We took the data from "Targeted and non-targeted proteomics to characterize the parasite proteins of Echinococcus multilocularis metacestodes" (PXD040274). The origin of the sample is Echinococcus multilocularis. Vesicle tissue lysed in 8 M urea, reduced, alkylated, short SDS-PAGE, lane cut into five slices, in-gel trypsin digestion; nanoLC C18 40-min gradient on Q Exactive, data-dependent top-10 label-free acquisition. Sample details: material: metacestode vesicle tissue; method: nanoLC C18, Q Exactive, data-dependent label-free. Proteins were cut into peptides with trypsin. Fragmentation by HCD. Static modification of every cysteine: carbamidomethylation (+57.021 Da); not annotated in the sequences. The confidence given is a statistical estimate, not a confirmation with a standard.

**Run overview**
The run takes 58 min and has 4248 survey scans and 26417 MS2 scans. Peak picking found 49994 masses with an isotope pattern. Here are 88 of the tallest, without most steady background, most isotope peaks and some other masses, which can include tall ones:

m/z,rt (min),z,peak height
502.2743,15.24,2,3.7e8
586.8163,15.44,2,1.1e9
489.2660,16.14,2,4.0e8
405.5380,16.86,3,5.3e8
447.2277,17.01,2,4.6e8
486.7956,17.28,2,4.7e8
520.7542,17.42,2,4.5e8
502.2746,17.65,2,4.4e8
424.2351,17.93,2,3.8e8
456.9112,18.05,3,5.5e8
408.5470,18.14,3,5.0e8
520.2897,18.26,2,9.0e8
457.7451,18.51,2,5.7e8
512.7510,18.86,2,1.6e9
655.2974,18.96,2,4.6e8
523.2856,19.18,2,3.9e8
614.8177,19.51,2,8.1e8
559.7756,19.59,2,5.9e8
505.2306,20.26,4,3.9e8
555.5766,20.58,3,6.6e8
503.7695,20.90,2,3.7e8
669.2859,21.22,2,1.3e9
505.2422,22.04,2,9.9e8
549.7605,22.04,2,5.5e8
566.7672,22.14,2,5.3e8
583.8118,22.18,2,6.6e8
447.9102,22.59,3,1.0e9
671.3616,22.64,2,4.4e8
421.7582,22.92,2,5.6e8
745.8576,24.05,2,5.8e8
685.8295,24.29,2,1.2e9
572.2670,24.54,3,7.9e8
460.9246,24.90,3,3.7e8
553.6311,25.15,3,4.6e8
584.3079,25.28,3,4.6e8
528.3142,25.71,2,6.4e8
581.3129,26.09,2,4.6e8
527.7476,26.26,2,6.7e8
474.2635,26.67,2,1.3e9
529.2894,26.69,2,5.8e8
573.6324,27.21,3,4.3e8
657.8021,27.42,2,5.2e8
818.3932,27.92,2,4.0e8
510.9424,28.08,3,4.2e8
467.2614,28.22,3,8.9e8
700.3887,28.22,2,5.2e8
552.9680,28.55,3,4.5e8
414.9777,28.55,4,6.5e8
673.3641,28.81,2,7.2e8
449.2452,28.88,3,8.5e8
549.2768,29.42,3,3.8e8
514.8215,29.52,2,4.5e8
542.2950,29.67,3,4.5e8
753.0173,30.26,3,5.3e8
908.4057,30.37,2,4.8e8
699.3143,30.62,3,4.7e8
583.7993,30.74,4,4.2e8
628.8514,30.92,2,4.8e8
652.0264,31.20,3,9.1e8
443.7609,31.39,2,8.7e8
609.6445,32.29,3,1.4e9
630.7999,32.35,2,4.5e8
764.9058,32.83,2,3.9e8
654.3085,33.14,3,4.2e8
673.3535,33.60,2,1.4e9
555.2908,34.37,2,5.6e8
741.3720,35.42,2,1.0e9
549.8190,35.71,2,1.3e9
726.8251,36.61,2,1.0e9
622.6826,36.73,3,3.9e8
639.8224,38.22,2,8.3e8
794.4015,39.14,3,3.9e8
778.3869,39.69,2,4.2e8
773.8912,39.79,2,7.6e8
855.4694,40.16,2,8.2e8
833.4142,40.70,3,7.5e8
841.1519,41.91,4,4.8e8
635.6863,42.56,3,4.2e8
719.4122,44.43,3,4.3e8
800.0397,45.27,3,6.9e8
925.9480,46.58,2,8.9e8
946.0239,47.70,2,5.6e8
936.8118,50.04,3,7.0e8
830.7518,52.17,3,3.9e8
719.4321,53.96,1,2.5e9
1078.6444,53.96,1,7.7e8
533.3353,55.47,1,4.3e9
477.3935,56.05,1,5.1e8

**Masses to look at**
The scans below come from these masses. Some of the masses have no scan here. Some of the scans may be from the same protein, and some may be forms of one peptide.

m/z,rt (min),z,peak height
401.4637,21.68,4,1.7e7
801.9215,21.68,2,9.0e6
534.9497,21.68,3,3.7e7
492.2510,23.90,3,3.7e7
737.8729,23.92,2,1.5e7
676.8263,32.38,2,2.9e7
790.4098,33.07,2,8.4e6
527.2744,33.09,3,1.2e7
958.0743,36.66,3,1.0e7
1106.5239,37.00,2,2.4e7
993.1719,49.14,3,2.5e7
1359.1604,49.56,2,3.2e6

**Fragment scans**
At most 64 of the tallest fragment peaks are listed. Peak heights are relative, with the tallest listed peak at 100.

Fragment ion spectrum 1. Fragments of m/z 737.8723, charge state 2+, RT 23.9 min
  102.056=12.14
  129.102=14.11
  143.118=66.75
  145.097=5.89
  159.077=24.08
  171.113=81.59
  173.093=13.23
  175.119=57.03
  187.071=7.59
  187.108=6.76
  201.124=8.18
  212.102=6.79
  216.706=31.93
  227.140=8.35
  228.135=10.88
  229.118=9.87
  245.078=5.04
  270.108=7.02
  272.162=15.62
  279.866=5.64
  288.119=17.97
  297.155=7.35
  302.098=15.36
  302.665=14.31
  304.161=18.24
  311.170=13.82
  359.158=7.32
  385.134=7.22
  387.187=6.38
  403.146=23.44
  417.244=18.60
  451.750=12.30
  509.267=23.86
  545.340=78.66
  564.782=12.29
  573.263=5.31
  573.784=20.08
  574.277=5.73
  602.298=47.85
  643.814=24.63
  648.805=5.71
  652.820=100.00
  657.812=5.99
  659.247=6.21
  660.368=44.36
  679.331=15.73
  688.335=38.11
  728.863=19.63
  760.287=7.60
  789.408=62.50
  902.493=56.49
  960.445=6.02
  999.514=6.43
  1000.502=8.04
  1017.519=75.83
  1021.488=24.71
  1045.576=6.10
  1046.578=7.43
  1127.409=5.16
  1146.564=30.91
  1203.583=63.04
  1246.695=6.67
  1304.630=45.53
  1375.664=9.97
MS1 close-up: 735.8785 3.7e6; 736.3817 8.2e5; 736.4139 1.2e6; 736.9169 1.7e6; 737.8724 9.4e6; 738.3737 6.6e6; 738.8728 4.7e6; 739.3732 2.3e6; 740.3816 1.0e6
Assignment: VATGEDLEDKLER
Confidence: 99%
Fragment matches:
175.119 → y1 +R
304.161 → y2 +E
417.244 → y3 +L
545.340 → y4 +K
660.368 → y5 +D
789.408 → y6 +E
902.493 → y7 +L
451.750 → y7^2+
1017.519 → y8 +D
509.267 → y8^2+
1146.564 → y9 +E
573.784 → y9^2+
1203.583 → y10 +G
602.298 → y10^2+
1304.630 → y11 +T
652.820 → y11^2+
1375.664 → y12 +A
688.335 → y12^2+
171.113 → b2 +VA
272.162 → b3 +T
999.514 → y8-H2O
1000.502 → y8-NH3
564.782 → y9-H2O^2+
643.814 → y11-H2O^2+
679.331 → y12-H2O^2+
311.170 → b4-H2O
143.118 → a2
728.863 → parent-H2O^2+
145.097 → int(AT-CO)
159.077 → int(TG)
173.093 → int(AT)
187.071 → int(GE)
201.124 → int(DL-CO)
229.118 → int(DL)
245.078 → int(ED)
270.108 → int(TGE-H2O)
288.119 → int(TGE)
302.098 → int(GED)
359.158 → int(ATGE)
403.146 → int(TGED)
102.056 → immonium E

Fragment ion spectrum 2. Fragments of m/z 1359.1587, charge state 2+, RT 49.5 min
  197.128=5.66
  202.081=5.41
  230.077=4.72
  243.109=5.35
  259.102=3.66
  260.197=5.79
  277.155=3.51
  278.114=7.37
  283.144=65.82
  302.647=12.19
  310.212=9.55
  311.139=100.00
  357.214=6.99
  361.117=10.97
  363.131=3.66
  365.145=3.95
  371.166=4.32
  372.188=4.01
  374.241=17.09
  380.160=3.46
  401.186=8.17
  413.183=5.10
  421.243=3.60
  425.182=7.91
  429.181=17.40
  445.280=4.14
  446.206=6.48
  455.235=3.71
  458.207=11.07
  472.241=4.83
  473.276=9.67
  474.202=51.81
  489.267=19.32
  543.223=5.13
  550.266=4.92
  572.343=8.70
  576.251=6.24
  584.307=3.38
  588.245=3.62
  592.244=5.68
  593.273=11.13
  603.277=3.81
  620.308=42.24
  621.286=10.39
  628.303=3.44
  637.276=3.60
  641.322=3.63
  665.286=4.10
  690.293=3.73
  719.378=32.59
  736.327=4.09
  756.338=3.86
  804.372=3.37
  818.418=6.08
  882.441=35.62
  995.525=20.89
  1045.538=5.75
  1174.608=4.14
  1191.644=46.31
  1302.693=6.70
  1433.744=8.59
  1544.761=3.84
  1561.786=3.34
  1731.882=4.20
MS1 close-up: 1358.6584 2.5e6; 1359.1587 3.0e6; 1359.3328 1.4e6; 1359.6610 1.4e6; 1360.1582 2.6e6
Assignment: YFYFYNSGLQNQPVLYVMDNLK via the M+1 peak
Confidence: 95%
Could also be: YFYFYN[+0.9840]SGLQNQPVLYVMDNLK (prob. 5%)
A deamidated peptide is hard to tell from a heavier isotope of the unmodified one.
Fragment matches (first sequence):
260.197 → y2 +LK
374.241 → y3 +N
489.267 → y4 +D
620.308 → y5 +M
719.378 → y6 +V
882.441 → y7 +Y
995.525 → y8 +L
1191.644 → y10 +PV
1433.744 → y12 +NQ
311.139 → b2 +YF
474.202 → b3 +Y
357.214 → y3-NH3
472.241 → y4-NH3
603.277 → y5-NH3
1174.608 → y10-NH3
283.144 → a2
446.206 → a3
197.128 → int(PV)
202.081 → int(NS)
230.077 → int(DN)
243.109 → int(QN)
259.102 → int(NSG)
277.155 → int(LY)
278.114 → int(YN)
310.212 → int(PVL)
361.117 → int(MDN)
365.145 → int(YNS)
371.166 → int(QNQ)
372.188 → int(NSGL)
425.182 → int(FYN)
458.207 → int(FYF)
473.276 → int(PVLY)
572.343 → int(PVLYV)
588.245 → int(YFYN)

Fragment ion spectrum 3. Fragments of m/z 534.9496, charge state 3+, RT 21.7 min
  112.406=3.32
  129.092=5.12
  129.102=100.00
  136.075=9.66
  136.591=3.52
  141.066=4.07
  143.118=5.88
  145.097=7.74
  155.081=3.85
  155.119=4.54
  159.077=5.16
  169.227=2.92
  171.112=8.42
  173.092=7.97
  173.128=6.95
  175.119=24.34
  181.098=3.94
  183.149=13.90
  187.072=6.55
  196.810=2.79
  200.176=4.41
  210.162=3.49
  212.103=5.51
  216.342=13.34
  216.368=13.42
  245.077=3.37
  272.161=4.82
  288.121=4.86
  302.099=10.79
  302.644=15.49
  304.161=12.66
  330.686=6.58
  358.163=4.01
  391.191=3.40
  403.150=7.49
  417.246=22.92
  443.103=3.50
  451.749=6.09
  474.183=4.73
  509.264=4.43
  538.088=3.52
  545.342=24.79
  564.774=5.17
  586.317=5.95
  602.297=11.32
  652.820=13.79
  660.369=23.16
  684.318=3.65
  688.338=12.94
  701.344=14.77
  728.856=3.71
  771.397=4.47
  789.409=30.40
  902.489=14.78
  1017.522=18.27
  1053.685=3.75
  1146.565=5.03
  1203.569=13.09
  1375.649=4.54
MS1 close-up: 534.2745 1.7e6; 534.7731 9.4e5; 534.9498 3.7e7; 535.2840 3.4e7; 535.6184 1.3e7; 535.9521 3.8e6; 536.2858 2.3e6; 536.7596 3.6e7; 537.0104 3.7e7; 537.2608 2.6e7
Relative to scan 1, this peptide measures about 128.10 Da heavier. Shared peaks include that scan's y7, y7^2+, y8, y8^2+, y9, y10^2+, y11^2+ and y12^2+.
Assignment: KVATGEDLEDKLER
Confidence: 99%
Fragment matches:
175.119 → y1 +R
304.161 → y2 +E
417.246 → y3 +L
545.342 → y4 +K
660.369 → y5 +D
330.686 → y5^2+
789.409 → y6 +E
902.489 → y7 +L
451.749 → y7^2+
1017.522 → y8 +D
509.264 → y8^2+
1146.565 → y9 +E
602.297 → y10^2+ +G
652.820 → y11^2+ +T
688.338 → y12^2+ +A
586.317 → b6
701.344 → b7 +D
771.397 → y6-H2O
564.774 → y9-H2O^2+
210.162 → b2-H2O
684.318 → b7-NH3
200.176 → a2
141.066 → int(TG-H2O)
143.118 → int(VA-CO)
145.097 → int(AT-CO)
155.081 → int(AT-H2O)
159.077 → int(TG)
171.112 → int(VA)
173.092 → int(AT)
187.072 → int(GE)
245.077 → int(ED)
272.161 → int(VAT)
288.121 → int(TGE)
302.099 → int(GED)
358.163 → int(EDL)

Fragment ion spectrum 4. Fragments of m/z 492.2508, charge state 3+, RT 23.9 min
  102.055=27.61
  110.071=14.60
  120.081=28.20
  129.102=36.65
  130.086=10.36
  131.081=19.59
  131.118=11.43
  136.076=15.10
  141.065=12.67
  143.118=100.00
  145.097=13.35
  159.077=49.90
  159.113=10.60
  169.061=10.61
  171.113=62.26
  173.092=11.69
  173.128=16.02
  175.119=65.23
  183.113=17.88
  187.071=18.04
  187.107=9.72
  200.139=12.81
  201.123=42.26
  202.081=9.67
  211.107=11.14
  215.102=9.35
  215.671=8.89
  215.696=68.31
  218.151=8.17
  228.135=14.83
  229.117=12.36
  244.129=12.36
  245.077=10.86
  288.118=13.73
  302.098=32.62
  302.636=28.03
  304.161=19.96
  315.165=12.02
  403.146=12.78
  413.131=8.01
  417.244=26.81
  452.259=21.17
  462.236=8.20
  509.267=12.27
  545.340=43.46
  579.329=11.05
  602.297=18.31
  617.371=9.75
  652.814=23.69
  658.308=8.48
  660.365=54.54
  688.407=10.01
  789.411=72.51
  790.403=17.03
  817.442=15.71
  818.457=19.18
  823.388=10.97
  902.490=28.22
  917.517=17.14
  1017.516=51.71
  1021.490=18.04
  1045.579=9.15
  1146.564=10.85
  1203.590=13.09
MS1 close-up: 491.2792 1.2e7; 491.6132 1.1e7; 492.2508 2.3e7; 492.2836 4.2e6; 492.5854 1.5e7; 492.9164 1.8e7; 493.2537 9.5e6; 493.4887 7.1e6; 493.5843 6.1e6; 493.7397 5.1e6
The same neutral mass as scan 1, at another charge and at about the same time. The peaks in common include that scan's y6, y7, y8, y8^2+, y9, y10, y10^2+ and y11^2+.
Assignment: VATGEDLEDKLER
Confidence: 99%
Fragment matches:
175.119 → y1 +R
304.161 → y2 +E
417.244 → y3 +L
545.340 → y4 +K
660.365 → y5 +D
789.411 → y6 +E
902.490 → y7 +L
1017.516 → y8 +D
509.267 → y8^2+
1146.564 → y9 +E
1203.590 → y10 +G
602.297 → y10^2+
652.814 → y11^2+ +T
171.113 → b2 +VA
143.118 → a2
131.081 → int(TG-CO)
141.065 → int(TG-H2O)
145.097 → int(AT-CO)
159.077 → int(TG)
169.061 → int(GE-H2O)
173.092 → int(AT)
187.071 → int(GE)
201.123 → int(DL-CO)
229.117 → int(DL)
244.129 → int(DK)
245.077 → int(ED)
288.118 → int(TGE)
302.098 → int(GED)
403.146 → int(TGED)
102.055 → immonium E

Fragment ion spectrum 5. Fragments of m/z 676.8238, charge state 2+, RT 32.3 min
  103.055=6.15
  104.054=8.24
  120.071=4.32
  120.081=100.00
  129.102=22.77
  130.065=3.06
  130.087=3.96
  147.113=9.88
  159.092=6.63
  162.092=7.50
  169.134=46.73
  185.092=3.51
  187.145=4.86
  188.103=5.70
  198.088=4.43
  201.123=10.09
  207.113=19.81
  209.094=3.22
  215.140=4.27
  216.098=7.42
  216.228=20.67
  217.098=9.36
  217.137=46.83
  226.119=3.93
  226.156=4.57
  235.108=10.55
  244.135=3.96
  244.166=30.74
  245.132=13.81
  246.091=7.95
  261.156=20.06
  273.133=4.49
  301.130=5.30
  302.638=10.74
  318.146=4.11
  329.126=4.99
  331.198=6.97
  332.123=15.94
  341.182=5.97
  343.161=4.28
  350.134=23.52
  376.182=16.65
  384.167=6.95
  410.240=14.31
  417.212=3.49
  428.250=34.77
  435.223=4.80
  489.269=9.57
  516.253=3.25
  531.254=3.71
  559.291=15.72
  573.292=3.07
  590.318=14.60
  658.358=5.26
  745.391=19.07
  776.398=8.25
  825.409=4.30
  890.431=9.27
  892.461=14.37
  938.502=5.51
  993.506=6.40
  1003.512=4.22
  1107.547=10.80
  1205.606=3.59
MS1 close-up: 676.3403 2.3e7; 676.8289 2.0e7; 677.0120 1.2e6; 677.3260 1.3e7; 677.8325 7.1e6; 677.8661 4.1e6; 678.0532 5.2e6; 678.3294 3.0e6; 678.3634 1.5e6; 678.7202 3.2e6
Assignment: FSDINWTIDNK
Confidence: 90%
Fragment matches:
147.113 → y1 +K
261.156 → y2 +N
376.182 → y3 +D
489.269 → y4 +I
590.318 → y5 +T
776.398 → y6 +W
890.431 → y7 +N
1003.512 → y8 +I
235.108 → b2 +FS
350.134 → b3 +D
129.102 → y1-H2O
130.087 → y1-NH3
573.292 → y5-NH3
217.098 → b2-H2O
332.123 → b3-H2O
207.113 → a2
343.161 → int(DIN)
120.081 → immonium F
159.092 → immonium W
Apparently also in the isolation window: IMNTFSVMPSPK [z=2] - y2 244.166, b2 245.132, y3 331.198, y4 428.250, y5 559.291, y6 658.358, y7 745.391, y8 892.461, y9 993.506, y10 1107.547

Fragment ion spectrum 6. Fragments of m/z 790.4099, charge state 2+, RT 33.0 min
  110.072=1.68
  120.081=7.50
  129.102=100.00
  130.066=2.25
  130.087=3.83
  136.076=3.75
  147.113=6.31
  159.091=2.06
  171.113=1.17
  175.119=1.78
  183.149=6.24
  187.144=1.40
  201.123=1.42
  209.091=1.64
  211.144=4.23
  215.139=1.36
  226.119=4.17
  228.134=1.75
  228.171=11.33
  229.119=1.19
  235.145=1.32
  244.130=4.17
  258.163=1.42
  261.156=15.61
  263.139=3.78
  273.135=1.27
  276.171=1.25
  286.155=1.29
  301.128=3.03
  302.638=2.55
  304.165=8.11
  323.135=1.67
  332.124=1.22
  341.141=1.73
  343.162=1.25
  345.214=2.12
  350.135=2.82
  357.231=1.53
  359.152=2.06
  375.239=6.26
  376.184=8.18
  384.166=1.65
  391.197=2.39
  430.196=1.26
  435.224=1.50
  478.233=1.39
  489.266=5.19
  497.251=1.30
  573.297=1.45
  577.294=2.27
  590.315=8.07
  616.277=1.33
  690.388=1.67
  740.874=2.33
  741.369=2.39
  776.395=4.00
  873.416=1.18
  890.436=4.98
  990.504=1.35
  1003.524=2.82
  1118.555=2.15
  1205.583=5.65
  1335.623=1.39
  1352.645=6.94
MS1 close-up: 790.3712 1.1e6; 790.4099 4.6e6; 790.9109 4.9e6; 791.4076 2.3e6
Relative to scan 5, the neutral mass is about 227.17 Da heavier. Recurring here: that scan's y1, y2, y3, y4, y5, y6, y7 and y8. Shifted by that mass: scan 5's b3 to 577.294 (b5 here).
Assignment: VKFSDINWTIDNK
Confidence: 99%
Fragment matches:
147.113 → y1 +K
261.156 → y2 +N
376.184 → y3 +D
489.266 → y4 +I
590.315 → y5 +T
776.395 → y6 +W
890.436 → y7 +N
1003.524 → y8 +I
1118.555 → y9 +D
1205.583 → y10 +S
1352.645 → y11 +F
740.874 → y12^2+ +K
228.171 → b2 +VK
375.239 → b3 +F
577.294 → b5 +SD
690.388 → b6 +I
990.504 → b8 +NW
129.102 → y1-H2O
130.087 → y1-NH3
244.130 → y2-NH3
359.152 → y3-NH3
873.416 → y7-NH3
1335.623 → y11-NH3
211.144 → b2-NH3
357.231 → b3-H2O
187.144 → int(TI-CO)
201.123 → int(DI-CO)
215.139 → int(TI)
228.134 → int(IN)
229.119 → int(DI)
273.135 → int(NW-CO)
276.171 → int(KF)
301.128 → int(NW)
332.124 → int(FSD-H2O)
343.162 → int(DIN)
350.135 → int(FSD)
430.196 → int(SDIN)
478.233 → int(KFSD)
120.081 → immonium F
159.091 → immonium W
741.369 → y12^2+ M+1

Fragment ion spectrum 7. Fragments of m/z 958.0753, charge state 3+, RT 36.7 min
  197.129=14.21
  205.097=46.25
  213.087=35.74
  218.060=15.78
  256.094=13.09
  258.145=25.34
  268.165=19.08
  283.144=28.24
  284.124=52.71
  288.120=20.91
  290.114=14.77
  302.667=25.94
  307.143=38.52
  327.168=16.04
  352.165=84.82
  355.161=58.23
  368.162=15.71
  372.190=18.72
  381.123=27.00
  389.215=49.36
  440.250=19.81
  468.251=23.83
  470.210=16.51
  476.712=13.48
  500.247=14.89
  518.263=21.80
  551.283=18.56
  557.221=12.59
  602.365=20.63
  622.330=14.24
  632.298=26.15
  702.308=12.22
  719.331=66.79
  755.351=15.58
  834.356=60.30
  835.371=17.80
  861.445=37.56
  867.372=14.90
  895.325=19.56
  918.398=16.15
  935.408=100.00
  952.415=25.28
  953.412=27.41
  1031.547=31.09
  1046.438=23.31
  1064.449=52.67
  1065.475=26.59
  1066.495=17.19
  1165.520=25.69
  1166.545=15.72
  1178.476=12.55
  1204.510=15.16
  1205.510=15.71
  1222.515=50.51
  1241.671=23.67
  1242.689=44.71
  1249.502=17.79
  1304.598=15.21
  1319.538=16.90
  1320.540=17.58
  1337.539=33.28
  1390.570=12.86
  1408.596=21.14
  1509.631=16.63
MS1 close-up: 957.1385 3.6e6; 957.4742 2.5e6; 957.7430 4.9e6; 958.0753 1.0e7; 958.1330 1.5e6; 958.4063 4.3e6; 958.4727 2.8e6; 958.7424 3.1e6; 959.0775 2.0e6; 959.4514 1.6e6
Assignment: GFFYGCYPDAALTADGTETDSNENQK via the M+1 peak
Confidence: 99%
Fragment matches:
389.215 → y3 +NQK
518.263 → y4 +E
632.298 → y5 +N
719.331 → y6 +S
834.356 → y7 +D
935.408 → y8 +T
1064.449 → y9 +E
1222.515 → y11 +GT
1337.539 → y12 +D
1408.596 → y13 +A
1509.631 → y14 +T
205.097 → b2 +GF
352.165 → b3 +F
1178.476 → b10
1249.502 → b11 +A
258.145 → y2-NH3
372.190 → y3-NH3
500.247 → y4-H2O
702.308 → y6-NH3
1046.438 → y9-H2O
1204.510 → y11-H2O
1205.510 → y11-NH3
1319.538 → y12-H2O
1320.540 → y12-NH3
1390.570 → y13-H2O
213.087 → int(PD)
218.060 → int(GC)
284.124 → int(PDA)
288.120 → int(TAD)
355.161 → int(PDAA)
368.162 → int(FYG)
381.123 → int(YGC)

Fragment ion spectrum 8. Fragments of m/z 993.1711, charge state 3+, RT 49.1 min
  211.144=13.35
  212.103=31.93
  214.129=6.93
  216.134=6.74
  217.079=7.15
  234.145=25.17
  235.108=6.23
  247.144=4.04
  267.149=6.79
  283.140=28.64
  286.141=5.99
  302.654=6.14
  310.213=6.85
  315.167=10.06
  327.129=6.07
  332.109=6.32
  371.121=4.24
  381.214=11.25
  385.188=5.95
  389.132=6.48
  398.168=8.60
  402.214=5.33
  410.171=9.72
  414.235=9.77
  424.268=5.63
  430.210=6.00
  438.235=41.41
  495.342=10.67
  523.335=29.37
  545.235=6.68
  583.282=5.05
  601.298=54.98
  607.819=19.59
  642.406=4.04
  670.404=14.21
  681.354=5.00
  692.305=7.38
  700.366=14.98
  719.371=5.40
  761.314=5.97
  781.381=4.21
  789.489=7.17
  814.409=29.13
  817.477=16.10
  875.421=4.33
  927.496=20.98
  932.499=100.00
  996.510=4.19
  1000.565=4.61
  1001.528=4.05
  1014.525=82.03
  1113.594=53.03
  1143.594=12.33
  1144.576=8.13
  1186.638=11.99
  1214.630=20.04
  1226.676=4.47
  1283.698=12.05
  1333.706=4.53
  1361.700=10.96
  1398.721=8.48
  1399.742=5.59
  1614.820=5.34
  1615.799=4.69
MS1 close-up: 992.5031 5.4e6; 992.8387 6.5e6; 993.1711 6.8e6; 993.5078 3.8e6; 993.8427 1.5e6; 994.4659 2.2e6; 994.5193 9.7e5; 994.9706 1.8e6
Assignment: GRPLVFFDPNAFSEDGLVSLNVYGFSK via the M+2 peak
Confidence: 99%
Fragment matches:
234.145 → y2 +SK
381.214 → y3 +F
438.235 → y4 +G
601.298 → y5 +Y
700.366 → y6 +V
814.409 → y7 +N
927.496 → y8 +L
1014.525 → y9 +S
1113.594 → y10 +V
1226.676 → y11 +L
1283.698 → y12 +G
1398.721 → y13 +D
214.129 → b2 +GR
424.268 → b4 +PL
523.335 → b5 +V
670.404 → b6 +F
817.477 → b7 +F
932.499 → b8 +D
1143.594 → b10 +PN
1214.630 → b11 +A
607.819 → b11^2+
1361.700 → b12 +F
681.354 → b12^2+
875.421 → b16^2+
216.134 → y2-H2O
583.282 → y5-H2O
996.510 → y9-H2O
495.342 → a5
642.406 → a6
1186.638 → a11
1333.706 → a12
211.144 → int(PL)
212.103 → int(PN)
235.108 → int(FS)
247.144 → int(VF)
283.140 → int(PNA)
286.141 → int(DGL)
310.213 → int(PLV)
315.167 → int(SLN)
327.129 → int(DPN)
332.109 → int(SED)
389.132 → int(SEDG)
398.168 → int(DPNA)
410.171 → int(FFD)
414.235 → int(VSLN)
430.210 → int(PNAF)
719.371 → int(PLVFFD)

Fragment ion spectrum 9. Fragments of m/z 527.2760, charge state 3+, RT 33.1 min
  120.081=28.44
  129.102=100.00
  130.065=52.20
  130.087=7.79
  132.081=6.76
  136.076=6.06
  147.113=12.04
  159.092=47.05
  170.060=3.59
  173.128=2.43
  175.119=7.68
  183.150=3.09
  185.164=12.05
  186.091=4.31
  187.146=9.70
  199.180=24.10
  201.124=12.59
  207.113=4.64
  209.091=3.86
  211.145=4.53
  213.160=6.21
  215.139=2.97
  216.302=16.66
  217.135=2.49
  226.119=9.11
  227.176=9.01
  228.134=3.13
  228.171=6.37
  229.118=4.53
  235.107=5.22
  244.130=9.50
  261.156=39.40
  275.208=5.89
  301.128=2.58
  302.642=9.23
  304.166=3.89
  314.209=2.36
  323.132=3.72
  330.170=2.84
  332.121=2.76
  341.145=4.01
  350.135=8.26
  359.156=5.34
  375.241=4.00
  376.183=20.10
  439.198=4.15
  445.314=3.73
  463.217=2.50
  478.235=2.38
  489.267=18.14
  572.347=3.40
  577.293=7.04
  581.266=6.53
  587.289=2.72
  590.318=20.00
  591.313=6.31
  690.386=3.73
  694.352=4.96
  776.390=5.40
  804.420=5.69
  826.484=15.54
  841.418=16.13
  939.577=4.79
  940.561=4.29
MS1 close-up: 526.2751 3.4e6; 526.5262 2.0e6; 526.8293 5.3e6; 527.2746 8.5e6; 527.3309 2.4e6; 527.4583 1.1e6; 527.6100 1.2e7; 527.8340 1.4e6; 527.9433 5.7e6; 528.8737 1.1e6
Same neutral mass as scan 6, in a different charge state and at about the same time. The peaks in common include scan 6's b5, b6, y1, y2, y3, y4, y5 and y6.
Assignment: VKFSDINWTIDNK
Confidence: 99%
Fragment matches:
147.113 → y1 +K
261.156 → y2 +N
376.183 → y3 +D
489.267 → y4 +I
590.318 → y5 +T
776.390 → y6 +W
228.171 → b2 +VK
375.241 → b3 +F
577.293 → b5 +SD
690.386 → b6 +I
804.420 → b7 +N
129.102 → y1-H2O
130.087 → y1-NH3
244.130 → y2-NH3
359.156 → y3-NH3
211.145 → b2-NH3
350.135 → int(FSD)
463.217 → int(FSDI)
120.081 → immonium F
159.092 → immonium W

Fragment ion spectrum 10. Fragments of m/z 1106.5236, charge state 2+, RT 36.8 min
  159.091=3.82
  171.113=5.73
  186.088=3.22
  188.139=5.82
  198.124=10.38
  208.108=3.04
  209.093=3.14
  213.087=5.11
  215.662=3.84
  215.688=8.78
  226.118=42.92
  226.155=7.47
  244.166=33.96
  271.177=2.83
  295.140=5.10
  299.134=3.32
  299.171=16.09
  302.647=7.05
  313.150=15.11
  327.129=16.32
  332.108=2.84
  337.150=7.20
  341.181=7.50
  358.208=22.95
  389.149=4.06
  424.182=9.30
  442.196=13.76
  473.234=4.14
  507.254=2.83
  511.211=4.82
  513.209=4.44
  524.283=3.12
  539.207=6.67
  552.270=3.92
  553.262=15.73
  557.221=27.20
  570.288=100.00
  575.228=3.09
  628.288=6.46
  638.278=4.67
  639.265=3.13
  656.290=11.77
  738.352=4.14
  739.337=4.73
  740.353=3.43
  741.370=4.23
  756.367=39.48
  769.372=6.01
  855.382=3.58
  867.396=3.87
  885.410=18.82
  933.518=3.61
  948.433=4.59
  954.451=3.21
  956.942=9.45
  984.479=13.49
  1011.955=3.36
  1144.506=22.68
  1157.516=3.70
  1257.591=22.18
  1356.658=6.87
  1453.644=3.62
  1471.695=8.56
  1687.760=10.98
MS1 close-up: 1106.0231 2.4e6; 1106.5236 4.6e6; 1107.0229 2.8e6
Assignment: LGQPQSEDVLCVEWPDNPK via the M+1 peak
Confidence: 99%
Fragment matches:
244.166 → y2 +PK
358.208 → y3 +N
473.234 → y4 +D
570.288 → y5 +P
756.367 → y6 +W
885.410 → y7 +E
984.479 → y8 +V
1144.506 → y9 +C
1257.591 → y10 +L
1356.658 → y11 +V
1471.695 → y12 +D
1687.760 → y14 +SE
956.942 → y16^2+ +PQ
171.113 → b2 +LG
299.171 → b3 +Q
524.283 → b5 +PQ
740.353 → b7 +SE
855.382 → b8 +D
954.451 → b9 +V
226.155 → y2-H2O
341.181 → y3-NH3
553.262 → y5-NH3
738.352 → y6-H2O
739.337 → y6-NH3
867.396 → y7-H2O
948.433 → y16-NH3^2+
1011.955 → y17-H2O^2+
507.254 → b5-NH3
271.177 → a3
186.088 → int(GQ)
198.124 → int(QP-CO)
213.087 → int(PD)
226.118 → int(QP)
295.140 → int(PQS-H2O)
313.150 → int(PQS)
327.129 → int(PDN)
332.108 → int(SED)
389.149 → int(CVE)
424.182 → int(PDNP)
442.196 → int(PQSE)
513.209 → int(WPDN)
557.221 → int(PQSED)
575.228 → int(CVEW)
656.290 → int(PQSEDV)
159.091 → immonium W

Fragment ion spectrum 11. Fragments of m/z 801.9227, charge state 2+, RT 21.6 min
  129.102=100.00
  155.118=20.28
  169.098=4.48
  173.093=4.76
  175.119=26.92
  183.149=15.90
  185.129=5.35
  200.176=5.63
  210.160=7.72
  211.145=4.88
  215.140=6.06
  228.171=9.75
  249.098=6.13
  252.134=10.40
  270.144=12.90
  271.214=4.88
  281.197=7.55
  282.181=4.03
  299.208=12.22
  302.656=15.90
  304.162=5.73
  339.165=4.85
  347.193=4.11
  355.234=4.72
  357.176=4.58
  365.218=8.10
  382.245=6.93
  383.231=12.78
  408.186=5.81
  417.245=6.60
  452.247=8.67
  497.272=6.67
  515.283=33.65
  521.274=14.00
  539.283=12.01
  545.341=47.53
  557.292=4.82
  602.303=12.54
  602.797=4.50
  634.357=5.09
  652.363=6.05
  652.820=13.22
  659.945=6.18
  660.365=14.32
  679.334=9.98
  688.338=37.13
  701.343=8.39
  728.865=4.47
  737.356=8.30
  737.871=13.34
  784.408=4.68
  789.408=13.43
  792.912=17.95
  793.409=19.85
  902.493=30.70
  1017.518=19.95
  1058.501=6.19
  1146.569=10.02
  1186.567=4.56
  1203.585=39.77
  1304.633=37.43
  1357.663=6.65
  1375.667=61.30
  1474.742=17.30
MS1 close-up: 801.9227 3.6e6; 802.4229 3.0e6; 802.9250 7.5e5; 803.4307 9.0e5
Same neutral mass as scan 3, at another charge and at about the same time. The peaks in common include that scan's y4, y5, y6, y7, y8, y9, y11^2+ and y12^2+.
Assignment: KVATGEDLEDKLER
Confidence: 99%
Fragment matches:
175.119 → y1 +R
304.162 → y2 +E
417.245 → y3 +L
545.341 → y4 +K
660.365 → y5 +D
789.408 → y6 +E
902.493 → y7 +L
1017.518 → y8 +D
1146.569 → y9 +E
1203.585 → y10 +G
1304.633 → y11 +T
652.820 → y11^2+
1375.667 → y12 +A
688.338 → y12^2+
1474.742 → y13 +V
737.871 → y13^2+
228.171 → b2 +KV
299.208 → b3 +A
701.343 → b7
1058.501 → b10 +LED
1186.567 → y10-NH3
1357.663 → y12-H2O
679.334 → y12-H2O^2+
728.865 → y13-H2O^2+
210.160 → b2-H2O
211.145 → b2-NH3
281.197 → b3-H2O
282.181 → b3-NH3
382.245 → b4-H2O
383.231 → b4-NH3
200.176 → a2
271.214 → a3
792.912 → parent-H2O^2+
793.409 → parent-NH3^2+
173.093 → int(AT)

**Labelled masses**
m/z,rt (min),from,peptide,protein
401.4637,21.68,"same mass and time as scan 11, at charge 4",KVATGEDLEDKLER,Prolyl endopeptidase (A0A068YA74)
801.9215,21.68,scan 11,KVATGEDLEDKLER,Prolyl endopeptidase (A0A068YA74)
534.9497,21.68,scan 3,KVATGEDLEDKLER,Prolyl endopeptidase (A0A068YA74)
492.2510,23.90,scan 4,VATGEDLEDKLER,Prolyl endopeptidase (A0A068YA74)
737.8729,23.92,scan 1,VATGEDLEDKLER,Prolyl endopeptidase (A0A068YA74)
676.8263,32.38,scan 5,FSDINWTIDNK,Prolyl endopeptidase (A0A068YA74)
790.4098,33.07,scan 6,VKFSDINWTIDNK,Prolyl endopeptidase (A0A068YA74)
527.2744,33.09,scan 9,VKFSDINWTIDNK,Prolyl endopeptidase (A0A068YA74)
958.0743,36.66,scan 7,GFFYGCYPDAALTADGTETDSNENQK via the M+1 peak,Prolyl endopeptidase (A0A068YA74)
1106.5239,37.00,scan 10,LGQPQSEDVLCVEWPDNPK via the M+1 peak,Prolyl endopeptidase (A0A068YA74)
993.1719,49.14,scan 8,GRPLVFFDPNAFSEDGLVSLNVYGFSK via the M+2 peak,Prolyl endopeptidase (A0A068YA74)
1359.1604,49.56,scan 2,YFYFYNSGLQNQPVLYVMDNLK via the M+1 peak,Prolyl endopeptidase (A0A068YA74)

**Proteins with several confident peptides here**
- Scans 1, 2, 3, 4, 5, 6, 7, 8, 9, 10 and 11: 8 peptides of Prolyl endopeptidase (A0A068YA74). These scans cover residues 85-133, 156-208 and 214-232 of its 710 residues.